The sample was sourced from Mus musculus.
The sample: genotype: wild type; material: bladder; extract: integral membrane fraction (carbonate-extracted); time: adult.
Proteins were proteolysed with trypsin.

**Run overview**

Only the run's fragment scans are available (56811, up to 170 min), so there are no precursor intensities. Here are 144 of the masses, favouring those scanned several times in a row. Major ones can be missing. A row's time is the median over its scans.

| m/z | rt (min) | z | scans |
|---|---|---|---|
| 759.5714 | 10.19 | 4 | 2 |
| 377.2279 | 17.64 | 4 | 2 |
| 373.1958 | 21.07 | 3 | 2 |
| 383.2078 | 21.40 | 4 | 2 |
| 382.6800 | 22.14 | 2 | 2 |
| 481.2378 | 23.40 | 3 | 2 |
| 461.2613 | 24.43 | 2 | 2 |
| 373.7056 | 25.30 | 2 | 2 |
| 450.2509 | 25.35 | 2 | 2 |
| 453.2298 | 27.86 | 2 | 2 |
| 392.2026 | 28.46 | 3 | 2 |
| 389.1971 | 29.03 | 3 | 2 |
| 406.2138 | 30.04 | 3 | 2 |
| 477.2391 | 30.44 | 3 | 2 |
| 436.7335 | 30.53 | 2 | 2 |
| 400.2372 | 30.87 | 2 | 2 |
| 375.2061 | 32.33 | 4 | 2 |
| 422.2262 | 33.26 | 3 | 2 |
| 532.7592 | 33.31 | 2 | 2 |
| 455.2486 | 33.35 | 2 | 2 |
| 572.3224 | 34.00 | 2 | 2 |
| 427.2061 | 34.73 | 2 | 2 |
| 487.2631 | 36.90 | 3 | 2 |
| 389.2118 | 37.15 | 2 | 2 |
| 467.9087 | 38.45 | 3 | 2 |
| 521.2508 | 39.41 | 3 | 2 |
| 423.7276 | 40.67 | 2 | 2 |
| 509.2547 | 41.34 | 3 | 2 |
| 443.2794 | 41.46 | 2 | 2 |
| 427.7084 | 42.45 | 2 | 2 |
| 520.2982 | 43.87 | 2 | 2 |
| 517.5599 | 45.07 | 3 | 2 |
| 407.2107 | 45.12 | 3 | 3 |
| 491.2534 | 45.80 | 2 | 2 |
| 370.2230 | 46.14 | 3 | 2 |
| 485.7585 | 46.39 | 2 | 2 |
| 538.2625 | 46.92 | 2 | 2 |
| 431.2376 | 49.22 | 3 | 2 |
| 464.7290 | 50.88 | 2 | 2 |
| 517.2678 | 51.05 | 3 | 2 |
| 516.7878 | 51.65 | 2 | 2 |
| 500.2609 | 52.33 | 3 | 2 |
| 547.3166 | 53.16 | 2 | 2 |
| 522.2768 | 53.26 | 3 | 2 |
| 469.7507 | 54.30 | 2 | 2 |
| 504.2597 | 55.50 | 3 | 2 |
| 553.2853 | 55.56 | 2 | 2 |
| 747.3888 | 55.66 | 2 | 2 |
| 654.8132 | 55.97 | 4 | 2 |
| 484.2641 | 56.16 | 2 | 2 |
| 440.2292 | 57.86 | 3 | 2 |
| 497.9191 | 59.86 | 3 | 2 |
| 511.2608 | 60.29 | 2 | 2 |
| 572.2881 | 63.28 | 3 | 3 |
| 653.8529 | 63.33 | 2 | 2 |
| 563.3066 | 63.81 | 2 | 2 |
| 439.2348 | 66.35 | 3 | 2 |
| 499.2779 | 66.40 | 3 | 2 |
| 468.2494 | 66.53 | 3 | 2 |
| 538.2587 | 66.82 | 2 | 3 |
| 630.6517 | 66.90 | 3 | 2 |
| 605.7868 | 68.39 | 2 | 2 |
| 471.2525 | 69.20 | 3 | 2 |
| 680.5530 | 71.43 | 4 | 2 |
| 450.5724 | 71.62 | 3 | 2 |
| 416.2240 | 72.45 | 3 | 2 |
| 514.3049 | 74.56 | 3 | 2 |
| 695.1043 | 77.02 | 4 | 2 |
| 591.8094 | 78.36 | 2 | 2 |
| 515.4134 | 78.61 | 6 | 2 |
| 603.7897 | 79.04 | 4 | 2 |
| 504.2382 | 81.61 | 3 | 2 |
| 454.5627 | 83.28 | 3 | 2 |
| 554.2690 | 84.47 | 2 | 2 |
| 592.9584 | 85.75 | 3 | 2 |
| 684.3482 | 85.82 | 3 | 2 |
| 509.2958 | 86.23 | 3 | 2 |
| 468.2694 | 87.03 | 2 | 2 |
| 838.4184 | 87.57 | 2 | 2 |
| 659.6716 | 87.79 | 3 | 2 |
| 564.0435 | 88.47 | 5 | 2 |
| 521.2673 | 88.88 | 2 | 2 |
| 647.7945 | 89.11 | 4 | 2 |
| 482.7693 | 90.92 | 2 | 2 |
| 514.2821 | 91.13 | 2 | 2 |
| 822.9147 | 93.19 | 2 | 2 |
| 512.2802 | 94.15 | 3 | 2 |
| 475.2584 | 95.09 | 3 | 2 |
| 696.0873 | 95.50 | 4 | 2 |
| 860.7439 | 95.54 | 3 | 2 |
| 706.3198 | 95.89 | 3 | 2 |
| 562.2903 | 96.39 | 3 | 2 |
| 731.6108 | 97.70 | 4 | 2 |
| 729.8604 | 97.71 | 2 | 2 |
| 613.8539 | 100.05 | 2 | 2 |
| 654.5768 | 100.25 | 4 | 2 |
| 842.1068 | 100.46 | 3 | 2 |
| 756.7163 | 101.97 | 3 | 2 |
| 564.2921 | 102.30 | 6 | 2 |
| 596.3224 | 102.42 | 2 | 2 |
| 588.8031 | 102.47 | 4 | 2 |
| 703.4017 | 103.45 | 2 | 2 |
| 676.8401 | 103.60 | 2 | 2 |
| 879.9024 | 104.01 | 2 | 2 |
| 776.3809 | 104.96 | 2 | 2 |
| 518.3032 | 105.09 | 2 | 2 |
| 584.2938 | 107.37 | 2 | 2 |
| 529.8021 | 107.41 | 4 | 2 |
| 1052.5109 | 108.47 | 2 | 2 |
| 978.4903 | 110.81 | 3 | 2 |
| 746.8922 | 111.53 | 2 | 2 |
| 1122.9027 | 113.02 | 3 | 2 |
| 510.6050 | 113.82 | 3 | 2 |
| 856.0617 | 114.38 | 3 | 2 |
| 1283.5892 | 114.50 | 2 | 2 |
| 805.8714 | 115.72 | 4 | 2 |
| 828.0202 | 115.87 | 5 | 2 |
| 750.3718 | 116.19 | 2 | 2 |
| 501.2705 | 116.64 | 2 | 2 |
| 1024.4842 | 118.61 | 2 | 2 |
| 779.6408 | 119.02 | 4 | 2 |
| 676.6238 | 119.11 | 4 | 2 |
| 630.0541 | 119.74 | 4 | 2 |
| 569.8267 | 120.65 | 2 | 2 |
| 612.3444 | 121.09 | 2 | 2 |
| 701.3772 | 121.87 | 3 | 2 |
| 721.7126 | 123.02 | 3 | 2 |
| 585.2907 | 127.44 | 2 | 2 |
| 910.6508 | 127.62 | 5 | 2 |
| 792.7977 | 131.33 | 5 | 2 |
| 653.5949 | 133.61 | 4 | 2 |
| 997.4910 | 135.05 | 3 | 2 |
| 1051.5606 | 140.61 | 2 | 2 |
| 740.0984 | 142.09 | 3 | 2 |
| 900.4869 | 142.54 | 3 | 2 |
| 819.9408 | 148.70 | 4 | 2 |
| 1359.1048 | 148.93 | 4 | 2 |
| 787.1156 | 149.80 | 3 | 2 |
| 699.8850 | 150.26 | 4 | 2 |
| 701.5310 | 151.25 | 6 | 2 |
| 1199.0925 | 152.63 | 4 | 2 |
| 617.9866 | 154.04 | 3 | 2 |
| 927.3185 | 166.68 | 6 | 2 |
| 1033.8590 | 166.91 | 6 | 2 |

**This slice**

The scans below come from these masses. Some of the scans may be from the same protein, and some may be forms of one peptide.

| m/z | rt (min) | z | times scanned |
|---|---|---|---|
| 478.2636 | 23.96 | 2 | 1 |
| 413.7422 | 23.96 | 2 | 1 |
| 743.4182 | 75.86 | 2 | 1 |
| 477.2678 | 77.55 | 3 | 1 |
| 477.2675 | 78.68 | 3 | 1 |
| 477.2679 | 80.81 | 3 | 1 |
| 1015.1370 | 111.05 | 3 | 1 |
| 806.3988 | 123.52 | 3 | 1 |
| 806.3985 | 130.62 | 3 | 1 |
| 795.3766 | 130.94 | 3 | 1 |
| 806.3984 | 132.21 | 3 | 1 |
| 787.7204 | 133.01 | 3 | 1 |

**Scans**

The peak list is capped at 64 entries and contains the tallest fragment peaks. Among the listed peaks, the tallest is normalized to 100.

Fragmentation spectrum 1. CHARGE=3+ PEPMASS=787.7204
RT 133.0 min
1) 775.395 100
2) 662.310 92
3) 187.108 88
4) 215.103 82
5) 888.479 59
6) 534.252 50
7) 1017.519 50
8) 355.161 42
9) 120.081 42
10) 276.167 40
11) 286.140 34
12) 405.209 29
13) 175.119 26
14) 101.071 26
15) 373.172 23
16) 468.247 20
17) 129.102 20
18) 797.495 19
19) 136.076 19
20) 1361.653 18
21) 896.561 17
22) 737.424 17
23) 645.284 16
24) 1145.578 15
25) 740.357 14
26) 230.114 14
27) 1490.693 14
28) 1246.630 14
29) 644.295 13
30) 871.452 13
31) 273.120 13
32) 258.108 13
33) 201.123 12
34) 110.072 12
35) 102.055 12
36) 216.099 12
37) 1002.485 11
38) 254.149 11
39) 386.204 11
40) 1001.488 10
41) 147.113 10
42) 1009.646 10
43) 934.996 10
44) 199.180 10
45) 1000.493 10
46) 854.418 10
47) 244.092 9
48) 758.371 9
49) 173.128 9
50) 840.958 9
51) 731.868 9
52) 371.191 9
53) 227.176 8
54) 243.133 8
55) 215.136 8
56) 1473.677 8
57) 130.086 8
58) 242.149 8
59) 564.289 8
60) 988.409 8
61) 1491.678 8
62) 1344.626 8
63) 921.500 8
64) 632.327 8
Peptide: DVASLGSQLQ(+0.98)DTQELLQEETR, probability 0.98
Source protein: Myosin-11 (Myh11, O08638)
What each peak is:
101.071: imm. Q
102.055: imm. E
173.128: int(SL-CO)
175.119: y1
187.108: a2
199.180: int(LL-CO)
201.123: int(SL)
215.103: b2
216.099: int(SQ)
227.176: int(LL)
230.114: int(TQ)
242.149: int(QL)
243.133: int(LQ(+0.98))
258.108: int(QE)
273.120: int(GSQ)
276.167: y2
286.140: b3
355.161: b4-H2O
371.191: int(QLQ(+0.98))
373.172: b4
386.204: int(LGSQ)
405.209: y3
468.247: b5-H2O
534.252: y4
564.289: y9-H2O(2+)
644.295: y5-H2O
645.284: y5-NH3
662.310: y5
740.357: b8-H2O
758.371: b8
775.395: y6
854.418: b9-NH3
871.452: b9
888.479: y7
1000.493: b10
1001.488: b10+i
1002.485: b10+2i
1017.519: y8
1145.578: y9
1246.630: y10
1344.626: b13
1361.653: y11
1473.677: b14
1490.693: y12

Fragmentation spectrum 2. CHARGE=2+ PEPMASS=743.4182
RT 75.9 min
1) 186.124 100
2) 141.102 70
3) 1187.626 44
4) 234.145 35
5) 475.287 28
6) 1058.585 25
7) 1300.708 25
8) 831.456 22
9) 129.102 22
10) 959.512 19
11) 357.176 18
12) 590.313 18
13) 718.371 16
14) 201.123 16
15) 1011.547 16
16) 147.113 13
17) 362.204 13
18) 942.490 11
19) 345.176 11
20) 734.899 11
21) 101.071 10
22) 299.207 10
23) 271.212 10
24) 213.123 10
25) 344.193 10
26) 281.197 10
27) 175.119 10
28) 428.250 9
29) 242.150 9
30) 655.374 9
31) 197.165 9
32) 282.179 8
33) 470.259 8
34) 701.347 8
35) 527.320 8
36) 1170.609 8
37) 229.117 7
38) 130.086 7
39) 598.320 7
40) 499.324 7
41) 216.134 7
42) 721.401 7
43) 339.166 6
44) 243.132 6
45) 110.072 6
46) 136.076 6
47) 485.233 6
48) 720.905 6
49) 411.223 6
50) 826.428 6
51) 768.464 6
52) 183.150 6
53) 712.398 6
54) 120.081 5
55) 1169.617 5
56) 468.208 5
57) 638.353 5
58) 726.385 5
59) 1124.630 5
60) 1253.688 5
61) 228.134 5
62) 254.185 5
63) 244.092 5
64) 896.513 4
Peptide: (+57.02)-KLEVQLQDLQSK, probability 0.80; alternatively K(+57.02)LEVQLQDLQSK, probability 0.10
Source protein: Myosin-11 (Myh11, O08638)
What each peak is for the leading candidate:
101.071: imm. Q
129.102: y1-H2O
130.086: y1-NH3
147.113: y1
186.124: b1
201.123: int(EV-CO)
216.134: y2-H2O
228.134: int(VQ)
229.117: int(EV)
234.145: y2
242.150: int(QL)
243.132: int(LE)
244.092: int(QD)
271.212: a2
281.197: b2-H2O
282.179: b2-NH3
299.207: b2
339.166: int(EVQ-H2O)
344.193: y3-H2O
345.176: y3-NH3
357.176: int(EVQ)
362.204: y3
411.223: b3-NH3
428.250: b3
470.259: int(LEVQ)
475.287: y4
485.233: int(QLQD)
499.324: a4
527.320: b4
590.313: y5
638.353: b5-NH3
655.374: b5
701.347: y6-NH3
718.371: y6
734.899: precursor-NH3(2+)
768.464: b6
831.456: y7
896.513: b7
942.490: y8-NH3
959.512: y8
1011.547: b8
1058.585: y9
1124.630: b9
1169.617: y10-H2O
1170.609: y10-NH3
1187.626: y10
1300.708: y11

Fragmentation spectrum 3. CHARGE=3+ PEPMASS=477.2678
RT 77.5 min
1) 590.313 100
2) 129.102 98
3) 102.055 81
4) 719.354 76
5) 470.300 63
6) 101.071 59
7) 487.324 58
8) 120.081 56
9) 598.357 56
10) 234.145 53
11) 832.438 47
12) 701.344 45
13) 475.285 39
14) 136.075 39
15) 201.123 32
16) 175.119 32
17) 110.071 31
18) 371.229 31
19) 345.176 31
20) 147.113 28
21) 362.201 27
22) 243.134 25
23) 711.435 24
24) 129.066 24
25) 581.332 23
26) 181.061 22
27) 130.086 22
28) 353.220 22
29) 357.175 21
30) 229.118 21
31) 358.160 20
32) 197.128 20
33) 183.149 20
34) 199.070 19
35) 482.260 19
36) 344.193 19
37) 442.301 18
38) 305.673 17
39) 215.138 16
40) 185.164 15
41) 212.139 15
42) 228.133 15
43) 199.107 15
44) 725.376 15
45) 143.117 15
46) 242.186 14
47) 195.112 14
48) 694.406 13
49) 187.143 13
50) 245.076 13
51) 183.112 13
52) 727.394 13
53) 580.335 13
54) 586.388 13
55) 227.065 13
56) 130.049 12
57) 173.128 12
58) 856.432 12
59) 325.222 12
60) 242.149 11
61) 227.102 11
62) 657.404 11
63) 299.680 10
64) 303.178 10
Peptide: KLEVQLQ(+0.98)DLQSK, probability 0.99
Source protein: Myosin-11 (Myh11, O08638)
What each peak is:
101.071: imm. Q
102.055: imm. E
129.102: y1-H2O
130.086: y1-NH3
147.113: y1
201.123: int(EV-CO)
215.138: int(LE-CO)
228.133: int(VQ)
229.118: int(EV)
234.145: y2
242.149: int(QL)
242.186: b2
243.134: int(LE)
245.076: int(Q(+0.98)D)
299.680: b5(2+)
344.193: y3-H2O
345.176: y3-NH3
353.220: b3-H2O
357.175: int(EVQ)
358.160: int(LQ(+0.98)D)
362.201: y3
371.229: b3
442.301: a4
470.300: b4
475.285: y4
581.332: b5-NH3
590.313: y5
598.357: b5
694.406: b6-NH3
701.344: y6-H2O
711.435: b6
719.354: y6
832.438: y7

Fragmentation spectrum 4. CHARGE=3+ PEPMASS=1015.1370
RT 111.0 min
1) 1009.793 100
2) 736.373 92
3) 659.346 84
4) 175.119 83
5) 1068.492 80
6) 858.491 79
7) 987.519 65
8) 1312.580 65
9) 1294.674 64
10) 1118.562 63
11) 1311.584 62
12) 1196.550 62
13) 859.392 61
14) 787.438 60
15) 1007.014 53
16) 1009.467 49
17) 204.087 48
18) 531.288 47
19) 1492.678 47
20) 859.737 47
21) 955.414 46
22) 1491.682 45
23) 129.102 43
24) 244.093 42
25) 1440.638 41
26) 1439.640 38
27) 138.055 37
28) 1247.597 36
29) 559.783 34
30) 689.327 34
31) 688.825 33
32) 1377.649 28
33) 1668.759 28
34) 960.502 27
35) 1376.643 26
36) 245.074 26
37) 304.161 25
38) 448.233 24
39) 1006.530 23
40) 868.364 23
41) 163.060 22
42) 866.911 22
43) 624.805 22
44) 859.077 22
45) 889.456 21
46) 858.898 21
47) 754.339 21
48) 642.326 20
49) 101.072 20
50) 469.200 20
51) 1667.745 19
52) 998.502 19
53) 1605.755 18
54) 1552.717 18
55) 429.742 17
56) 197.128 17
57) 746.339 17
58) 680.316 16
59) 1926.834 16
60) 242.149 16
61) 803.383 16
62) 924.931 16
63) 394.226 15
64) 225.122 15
Peptide: (-17.03)-QLEDERNSLQDQLDEEMEAKQNLER, probability 0.99
Source protein: Myosin-11 (Myh11, O08638)
What each peak is:
101.072: imm. Q
175.119: y1
197.128: a2
225.122: b2
242.149: int(LQ)
244.093: int(QD)
304.161: y2
394.226: y6(2+)
429.742: y7(2+)
531.288: y4
559.783: y9(2+)
642.326: y5-NH3
659.346: y5
680.316: y11-NH3(2+)
688.825: y11(2+)
689.327: y11(2+)+i
746.339: y12(2+)
754.339: b6
787.438: y6
866.911: y14(2+)
955.414: b8
987.519: y8
1009.467: precursor-NH3(3+)
1009.793: precursor-NH3(3+)+i
1068.492: b9
1118.562: y9
1196.550: b10
1247.597: y10
1311.584: b11
1312.580: b11+i
1376.643: y11
1377.649: y11+i
1439.640: b12
1440.638: b12+i
1491.682: y12
1492.678: y12+i
1552.717: b13
1667.745: b14
1668.759: b14+i

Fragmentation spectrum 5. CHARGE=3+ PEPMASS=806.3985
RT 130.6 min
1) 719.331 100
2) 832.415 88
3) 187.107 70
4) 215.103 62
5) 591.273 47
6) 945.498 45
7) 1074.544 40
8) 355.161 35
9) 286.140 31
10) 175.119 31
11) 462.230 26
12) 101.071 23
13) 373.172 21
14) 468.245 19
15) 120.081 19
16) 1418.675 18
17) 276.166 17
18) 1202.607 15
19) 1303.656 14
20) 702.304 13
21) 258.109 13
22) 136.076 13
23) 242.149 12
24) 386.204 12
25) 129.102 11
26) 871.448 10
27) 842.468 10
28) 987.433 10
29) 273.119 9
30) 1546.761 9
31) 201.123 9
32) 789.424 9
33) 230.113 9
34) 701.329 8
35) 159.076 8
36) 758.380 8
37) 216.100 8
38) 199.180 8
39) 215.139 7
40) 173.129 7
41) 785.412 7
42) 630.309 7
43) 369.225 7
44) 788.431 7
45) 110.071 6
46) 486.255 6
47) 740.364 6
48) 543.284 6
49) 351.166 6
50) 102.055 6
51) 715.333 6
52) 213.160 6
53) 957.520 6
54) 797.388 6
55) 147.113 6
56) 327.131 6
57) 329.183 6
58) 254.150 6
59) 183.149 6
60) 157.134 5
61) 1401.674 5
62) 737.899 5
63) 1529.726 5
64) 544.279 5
Against scan 1, the neutral mass is about 56.03 Da heavier. Shared peaks include that scan's b2, b3, b4, b9, y1 and y2.
Peptide: DVASLGSQLQDTQELLQEE(+57.02)TR, probability 0.90
Source protein: Myosin-11 (Myh11, O08638)
What each peak is:
101.071: imm. Q
102.055: imm. E
159.076: int(AS)
173.129: int(SL-CO)
175.119: y1
187.107: a2
201.123: int(SL)
215.103: b2
216.100: int(SQ)
230.113: int(TQ)
242.149: int(QL)
258.109: int(QE)
273.119: int(GSQ)
276.166: y2
286.140: b3
329.183: int(SQL)
351.166: y5-H2O(2+)
355.161: b4-H2O
373.172: b4
386.204: int(LGSQ)
462.230: y3
468.245: b5-H2O
486.255: b5
591.273: y4
630.309: b7
702.304: y5-NH3
719.331: y5
740.364: b8-H2O
832.415: y6
871.448: b9
945.498: y7
1074.544: y8
1202.607: y9
1303.656: y10
1418.675: y11

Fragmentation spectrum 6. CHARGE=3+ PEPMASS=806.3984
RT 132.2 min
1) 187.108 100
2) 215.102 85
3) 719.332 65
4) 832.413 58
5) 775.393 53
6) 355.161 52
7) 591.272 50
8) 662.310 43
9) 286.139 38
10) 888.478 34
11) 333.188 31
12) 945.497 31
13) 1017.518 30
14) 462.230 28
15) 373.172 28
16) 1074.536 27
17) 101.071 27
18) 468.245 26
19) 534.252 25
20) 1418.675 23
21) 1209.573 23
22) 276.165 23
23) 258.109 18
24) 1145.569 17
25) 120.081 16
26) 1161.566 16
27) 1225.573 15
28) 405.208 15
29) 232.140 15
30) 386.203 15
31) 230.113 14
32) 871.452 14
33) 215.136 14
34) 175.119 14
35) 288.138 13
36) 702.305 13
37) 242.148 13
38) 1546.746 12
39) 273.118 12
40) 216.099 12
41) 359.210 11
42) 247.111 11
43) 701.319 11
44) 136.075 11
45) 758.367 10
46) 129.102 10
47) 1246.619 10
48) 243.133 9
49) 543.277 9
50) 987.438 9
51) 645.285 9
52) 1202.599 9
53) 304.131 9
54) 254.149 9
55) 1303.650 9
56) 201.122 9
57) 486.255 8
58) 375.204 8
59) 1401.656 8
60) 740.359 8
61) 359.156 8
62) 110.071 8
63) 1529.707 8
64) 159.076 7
Peptide: DVASLGSQLQDTQELLQEE(+57.02)TR, probability 0.40; alternatively DVASLGSQLQDTQELLQE(+57.02)ETR, probability 0.30
Source protein: Myosin-11 (Myh11, O08638), if the peptide is right
What each peak is for the leading candidate:
101.071: imm. Q
159.076: int(AS)
175.119: y1
187.108: a2
201.122: int(SL)
215.102: b2
216.099: int(SQ)
230.113: int(TQ)
242.148: int(QL)
243.133: int(EL)
258.109: int(QE)
273.118: int(GSQ)
276.165: y2
286.139: b3
355.161: b4-H2O
359.156: int(TQE)
373.172: b4
386.203: int(LGSQ)
462.230: y3
468.245: b5-H2O
486.255: b5
543.277: b6
591.272: y4
701.319: y5-H2O
702.305: y5-NH3
719.332: y5
740.359: b8-H2O
758.367: b8
832.413: y6
871.452: b9
945.497: y7
1074.536: y8
1202.599: y9
1303.650: y10
1401.656: y11-NH3
1418.675: y11
1529.707: y12-NH3
1546.746: y12

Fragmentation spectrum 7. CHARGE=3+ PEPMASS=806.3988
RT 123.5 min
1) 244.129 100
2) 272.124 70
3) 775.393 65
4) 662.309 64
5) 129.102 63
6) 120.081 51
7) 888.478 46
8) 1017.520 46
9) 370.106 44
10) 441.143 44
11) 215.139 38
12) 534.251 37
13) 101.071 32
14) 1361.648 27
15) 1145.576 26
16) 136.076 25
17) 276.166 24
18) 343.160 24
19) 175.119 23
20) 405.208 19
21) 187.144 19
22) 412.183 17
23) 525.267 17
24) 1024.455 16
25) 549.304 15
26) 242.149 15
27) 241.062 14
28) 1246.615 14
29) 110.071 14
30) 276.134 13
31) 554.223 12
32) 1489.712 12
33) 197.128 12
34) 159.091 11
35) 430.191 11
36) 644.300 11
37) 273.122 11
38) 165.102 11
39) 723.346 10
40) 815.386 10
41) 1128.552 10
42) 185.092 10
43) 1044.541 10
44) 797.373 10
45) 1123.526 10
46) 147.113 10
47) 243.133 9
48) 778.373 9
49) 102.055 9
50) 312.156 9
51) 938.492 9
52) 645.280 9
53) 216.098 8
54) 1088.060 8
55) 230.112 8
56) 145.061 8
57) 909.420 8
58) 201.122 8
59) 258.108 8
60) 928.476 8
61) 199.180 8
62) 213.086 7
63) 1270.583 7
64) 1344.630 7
Relative to scan 1, the neutral mass is about 56.04 Da heavier. The peaks in common include scan 1's y4, y5, y6, y7, y8, y9, y10 and y11.
Peptide: D(+57.02)VASLGSQLQDTQELLQEETR, probability 0.50; alternatively (+57.02)-DVASLGSQLQDTQELLQEETR, probability 0.20
Source protein: Myosin-11 (Myh11, O08638), if the peptide is right
What each peak is for the leading candidate:
101.071: imm. Q
102.055: imm. E
145.061: a1
175.119: y1
201.122: int(SL)
215.139: int(EL-CO)
216.098: int(SQ)
230.112: int(TQ)
242.149: int(QL)
243.133: int(EL)
244.129: a2
258.108: int(QE)
272.124: b2
276.166: y2
343.160: b3
405.208: y3
412.183: b4-H2O
430.191: b4
525.267: b5-H2O
534.251: y4
644.300: y5-H2O
645.280: y5-NH3
662.309: y5
775.393: y6
797.373: b8-H2O
815.386: b8
888.478: y7
928.476: b9
1017.520: y8
1128.552: y9-NH3
1145.576: y9
1246.615: y10
1344.630: y11-NH3
1361.648: y11
1489.712: y12

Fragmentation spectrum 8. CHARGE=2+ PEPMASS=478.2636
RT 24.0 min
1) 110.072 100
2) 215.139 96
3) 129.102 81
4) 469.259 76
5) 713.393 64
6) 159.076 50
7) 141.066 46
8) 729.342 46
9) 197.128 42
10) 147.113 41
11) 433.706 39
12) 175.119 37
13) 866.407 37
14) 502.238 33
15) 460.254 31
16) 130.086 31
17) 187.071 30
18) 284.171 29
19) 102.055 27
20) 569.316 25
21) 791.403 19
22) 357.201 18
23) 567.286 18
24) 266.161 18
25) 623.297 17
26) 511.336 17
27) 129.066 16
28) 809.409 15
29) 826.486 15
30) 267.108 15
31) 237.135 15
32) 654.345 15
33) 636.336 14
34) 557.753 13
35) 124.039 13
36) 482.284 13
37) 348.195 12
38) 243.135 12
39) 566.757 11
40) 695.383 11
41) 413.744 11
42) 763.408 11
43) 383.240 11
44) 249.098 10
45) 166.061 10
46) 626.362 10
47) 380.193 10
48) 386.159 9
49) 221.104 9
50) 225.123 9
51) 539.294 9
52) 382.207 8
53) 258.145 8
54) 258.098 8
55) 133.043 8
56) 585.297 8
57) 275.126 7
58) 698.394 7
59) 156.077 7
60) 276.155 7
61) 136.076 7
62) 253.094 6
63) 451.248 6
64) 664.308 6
Peptide: ELSDKVHK, probability 0.99
Source protein: Myosin-11 (Myh11, O08638)
What each peak is:
102.055: a1
110.072: imm. H
129.102: y1-H2O
130.086: y1-NH3
147.113: y1
215.139: a2
225.123: b2-H2O
237.135: int(VH)
243.135: b2
266.161: y2-H2O
284.171: y2
348.195: y6-H2O(2+)
357.201: y6(2+)
383.240: y3
413.744: y7(2+)
469.259: precursor-H2O(2+)
511.336: y4
626.362: y5
654.345: b6-H2O
695.383: y6-H2O
713.393: y6
791.403: b7-H2O
809.409: b7
826.486: y7

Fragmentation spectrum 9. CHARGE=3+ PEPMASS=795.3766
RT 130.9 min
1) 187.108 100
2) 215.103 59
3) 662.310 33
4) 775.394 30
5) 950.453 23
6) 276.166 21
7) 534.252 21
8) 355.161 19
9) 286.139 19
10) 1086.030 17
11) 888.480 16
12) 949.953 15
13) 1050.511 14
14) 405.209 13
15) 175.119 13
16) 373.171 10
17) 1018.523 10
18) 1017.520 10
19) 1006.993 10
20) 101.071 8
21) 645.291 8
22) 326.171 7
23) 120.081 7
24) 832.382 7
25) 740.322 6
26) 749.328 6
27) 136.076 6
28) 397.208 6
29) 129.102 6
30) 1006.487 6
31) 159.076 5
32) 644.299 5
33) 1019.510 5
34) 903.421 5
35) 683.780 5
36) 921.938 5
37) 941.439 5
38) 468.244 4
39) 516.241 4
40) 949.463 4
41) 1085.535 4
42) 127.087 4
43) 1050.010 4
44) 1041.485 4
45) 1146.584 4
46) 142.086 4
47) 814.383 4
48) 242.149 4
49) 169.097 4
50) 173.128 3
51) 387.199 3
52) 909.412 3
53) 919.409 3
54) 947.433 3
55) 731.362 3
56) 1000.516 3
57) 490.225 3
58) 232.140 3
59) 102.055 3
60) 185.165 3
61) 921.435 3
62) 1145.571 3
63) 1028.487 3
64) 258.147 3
Compared with scan 5, the neutral mass is about 33.07 Da lighter. The peaks in common include scan 5's b2, b3, b4, y1 and y2.
Peptide: DVASLGSQLQDTQELLQEETR with an aluminium ion in place of three protons (+23.958 Da) (unlocalised), probability 0.90
Source protein: Myosin-11 (Myh11, O08638)
What each peak is:
101.071: imm. Q
102.055: imm. E
159.076: int(AS)
175.119: y1
187.108: a2
215.103: b2
242.149: int(QL)
258.147: a3
276.166: y2
286.139: b3
355.161: b4-H2O
373.171: b4
387.199: y3-H2O
405.209: y3
468.244: b5-H2O
516.241: y4-H2O
534.252: y4
644.299: y5-H2O
662.310: y5
775.394: y6
888.480: y7
1006.487: y17(2+)
1006.993: y17(2+)+i
1017.520: y8
1018.523: y8+i
1041.485: y18-NH3(2+)
1145.571: y9

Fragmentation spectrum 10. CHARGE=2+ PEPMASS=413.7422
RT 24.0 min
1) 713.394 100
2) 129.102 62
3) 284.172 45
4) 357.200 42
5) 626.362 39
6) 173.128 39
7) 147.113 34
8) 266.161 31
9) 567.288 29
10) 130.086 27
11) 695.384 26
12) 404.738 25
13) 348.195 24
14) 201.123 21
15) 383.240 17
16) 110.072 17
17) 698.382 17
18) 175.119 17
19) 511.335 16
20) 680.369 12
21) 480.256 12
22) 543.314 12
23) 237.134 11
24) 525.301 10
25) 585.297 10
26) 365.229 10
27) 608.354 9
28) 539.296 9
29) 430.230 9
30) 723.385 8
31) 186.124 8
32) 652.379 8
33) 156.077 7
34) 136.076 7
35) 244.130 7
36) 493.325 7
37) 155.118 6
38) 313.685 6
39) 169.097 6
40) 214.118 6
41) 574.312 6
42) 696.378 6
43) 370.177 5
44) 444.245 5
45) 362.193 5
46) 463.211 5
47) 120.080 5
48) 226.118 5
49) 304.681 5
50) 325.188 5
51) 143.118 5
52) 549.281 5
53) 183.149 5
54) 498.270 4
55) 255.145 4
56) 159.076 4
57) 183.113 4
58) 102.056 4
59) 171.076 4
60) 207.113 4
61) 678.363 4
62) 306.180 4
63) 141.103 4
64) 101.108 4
Compared with scan 8, the neutral mass is about 129.04 Da lighter. Recurring here: that scan's y1, y2, y3, y4, y5, y6 and y6(2+). Moved by the same mass: scan 8's b7 to 680.369 (b6 here).
Peptide: LSDKVHK, probability 0.99
Source protein: Myosin-11 (Myh11, O08638)
What each peak is:
101.108: imm. K
110.072: imm. H
129.102: y1-H2O
130.086: y1-NH3
147.113: y1
173.128: a2
183.113: b2-H2O
201.123: b2
237.134: int(VH)
244.130: int(DK)
266.161: y2-H2O
284.172: y2
304.681: y5-H2O(2+)
313.685: y5(2+)
348.195: y6-H2O(2+)
357.200: y6(2+)
365.229: y3-H2O
383.240: y3
404.738: precursor-H2O(2+)
430.230: int(SDKV)
444.245: b4
480.256: int(DKVH)
493.325: y4-H2O
511.335: y4
525.301: b5-H2O
543.314: b5
608.354: y5-H2O
626.362: y5
652.379: a6
680.369: b6
695.384: y6-H2O
713.394: y6

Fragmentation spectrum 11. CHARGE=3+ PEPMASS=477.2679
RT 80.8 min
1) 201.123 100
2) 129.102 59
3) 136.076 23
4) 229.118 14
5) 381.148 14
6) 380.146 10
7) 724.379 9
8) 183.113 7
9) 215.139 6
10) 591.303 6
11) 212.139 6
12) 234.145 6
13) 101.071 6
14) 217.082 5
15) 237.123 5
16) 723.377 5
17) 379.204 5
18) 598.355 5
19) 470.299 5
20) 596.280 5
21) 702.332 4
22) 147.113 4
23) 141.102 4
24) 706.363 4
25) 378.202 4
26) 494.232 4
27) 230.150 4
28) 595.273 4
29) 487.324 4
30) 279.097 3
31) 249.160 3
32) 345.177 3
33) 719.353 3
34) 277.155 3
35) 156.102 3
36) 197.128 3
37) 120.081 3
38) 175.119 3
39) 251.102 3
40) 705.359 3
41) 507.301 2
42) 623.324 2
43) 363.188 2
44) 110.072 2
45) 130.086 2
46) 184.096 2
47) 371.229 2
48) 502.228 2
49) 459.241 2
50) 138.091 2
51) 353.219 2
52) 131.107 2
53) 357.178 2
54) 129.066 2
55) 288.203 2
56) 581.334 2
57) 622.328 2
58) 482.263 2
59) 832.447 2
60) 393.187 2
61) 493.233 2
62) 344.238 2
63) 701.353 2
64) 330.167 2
Same precursor as scan 3, but 3 min later. A modification may sit on another residue here, which would move the fragments between the two sites. Shared peaks include scan 3's b3, b4, b5, y1, y2, y6 and y7.
Peptide: KLEVQLQDLQ(+0.98)SK, probability 0.90
Source protein: Myosin-11 (Myh11, O08638)
What each peak is:
101.071: imm. Q
129.102: y1-H2O
130.086: y1-NH3
147.113: y1
234.145: y2
345.177: y3-H2O
353.219: b3-H2O
363.188: y3
371.229: b3
459.241: y4-NH3
470.299: b4
581.334: b5-NH3
591.303: y5
598.355: b5
701.353: y6-H2O
702.332: y6-NH3
719.353: y6
832.447: y7

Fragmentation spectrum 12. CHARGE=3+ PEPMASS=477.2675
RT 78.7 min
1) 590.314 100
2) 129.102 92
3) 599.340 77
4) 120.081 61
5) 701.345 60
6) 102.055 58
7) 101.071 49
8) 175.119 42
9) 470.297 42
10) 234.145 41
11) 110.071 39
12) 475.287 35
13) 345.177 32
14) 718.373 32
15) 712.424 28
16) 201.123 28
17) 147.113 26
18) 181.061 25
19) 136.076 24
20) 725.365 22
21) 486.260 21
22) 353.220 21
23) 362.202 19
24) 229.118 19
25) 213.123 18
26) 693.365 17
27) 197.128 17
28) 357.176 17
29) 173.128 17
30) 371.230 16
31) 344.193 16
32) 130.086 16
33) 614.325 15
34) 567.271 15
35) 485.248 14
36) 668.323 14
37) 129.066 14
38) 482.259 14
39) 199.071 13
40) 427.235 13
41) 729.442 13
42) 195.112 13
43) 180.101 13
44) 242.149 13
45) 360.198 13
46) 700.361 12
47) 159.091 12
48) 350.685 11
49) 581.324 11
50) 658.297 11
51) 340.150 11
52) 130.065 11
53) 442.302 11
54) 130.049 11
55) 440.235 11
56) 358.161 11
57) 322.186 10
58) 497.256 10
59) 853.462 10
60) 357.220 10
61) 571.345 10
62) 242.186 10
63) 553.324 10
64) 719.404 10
The same precursor as scan 3. A modification may sit on another residue here, which would move the fragments between the two sites. The peaks in common include scan 3's b2, b3, b4, y1, y2, y3, y4 and y5.
Peptide: KLEVQ(+0.98)LQDLQSK, probability 0.99
Source protein: Myosin-11 (Myh11, O08638)
What each peak is:
101.071: imm. Q
102.055: imm. E
129.102: y1-H2O
130.086: y1-NH3
147.113: y1
201.123: int(EV-CO)
229.118: int(EV)
234.145: y2
242.149: int(LQ)
242.186: b2
340.150: int(EVQ(+0.98)-H2O)
344.193: y3-H2O
345.177: y3-NH3
350.685: y6-H2O(2+)
353.220: b3-H2O
357.176: int(LQD)
358.161: int(EVQ(+0.98))
362.202: y3
371.230: b3
442.302: a4
470.297: b4
475.287: y4
571.345: a5
581.324: b5-H2O
590.314: y5
599.340: b5
700.361: y6-H2O
701.345: y6-NH3
712.424: b6
718.373: y6

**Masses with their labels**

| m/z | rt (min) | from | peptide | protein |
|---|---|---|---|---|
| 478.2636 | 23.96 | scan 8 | ELSDKVHK | Myh11 |
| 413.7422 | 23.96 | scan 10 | LSDKVHK | Myh11 |
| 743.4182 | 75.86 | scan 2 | (+57.02)-KLEVQLQDLQSK (site uncertain) | Myh11 |
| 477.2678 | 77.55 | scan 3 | KLEVQLQ(+0.98)DLQSK | Myh11 |
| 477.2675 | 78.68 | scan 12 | KLEVQ(+0.98)LQDLQSK | Myh11 |
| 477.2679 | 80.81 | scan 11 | KLEVQLQDLQ(+0.98)SK | Myh11 |
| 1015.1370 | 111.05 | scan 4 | (-17.03)-QLEDERNSLQDQLDEEMEAKQNLER | Myh11 |
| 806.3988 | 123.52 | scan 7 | D(+57.02)VASLGSQLQDTQELLQEETR (uncertain) | Myh11, if the peptide is right |
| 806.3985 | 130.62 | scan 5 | DVASLGSQLQDTQELLQEE(+57.02)TR | Myh11 |
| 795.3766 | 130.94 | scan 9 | DVASLGSQLQDTQELLQEETR, carrying an aluminium ion in place of three protons (+23.958 Da) at an undetermined site | Myh11 |
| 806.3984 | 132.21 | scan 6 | DVASLGSQLQDTQELLQEE(+57.02)TR (only a guess) | Myh11, if the peptide is right |
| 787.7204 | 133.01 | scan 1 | DVASLGSQLQ(+0.98)DTQELLQEETR | Myh11 |

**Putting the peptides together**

- Scans 1, 2, 3, 4, 5, 8, 9, 10, 11 and 12: 5 peptides of Myosin-11 (Myh11, O08638). These scans cover residues 1256-1267, 1277-1284, 1309-1329 and 1340-1364 of its 1972 residues. Scans 6 and 7 may belong here too.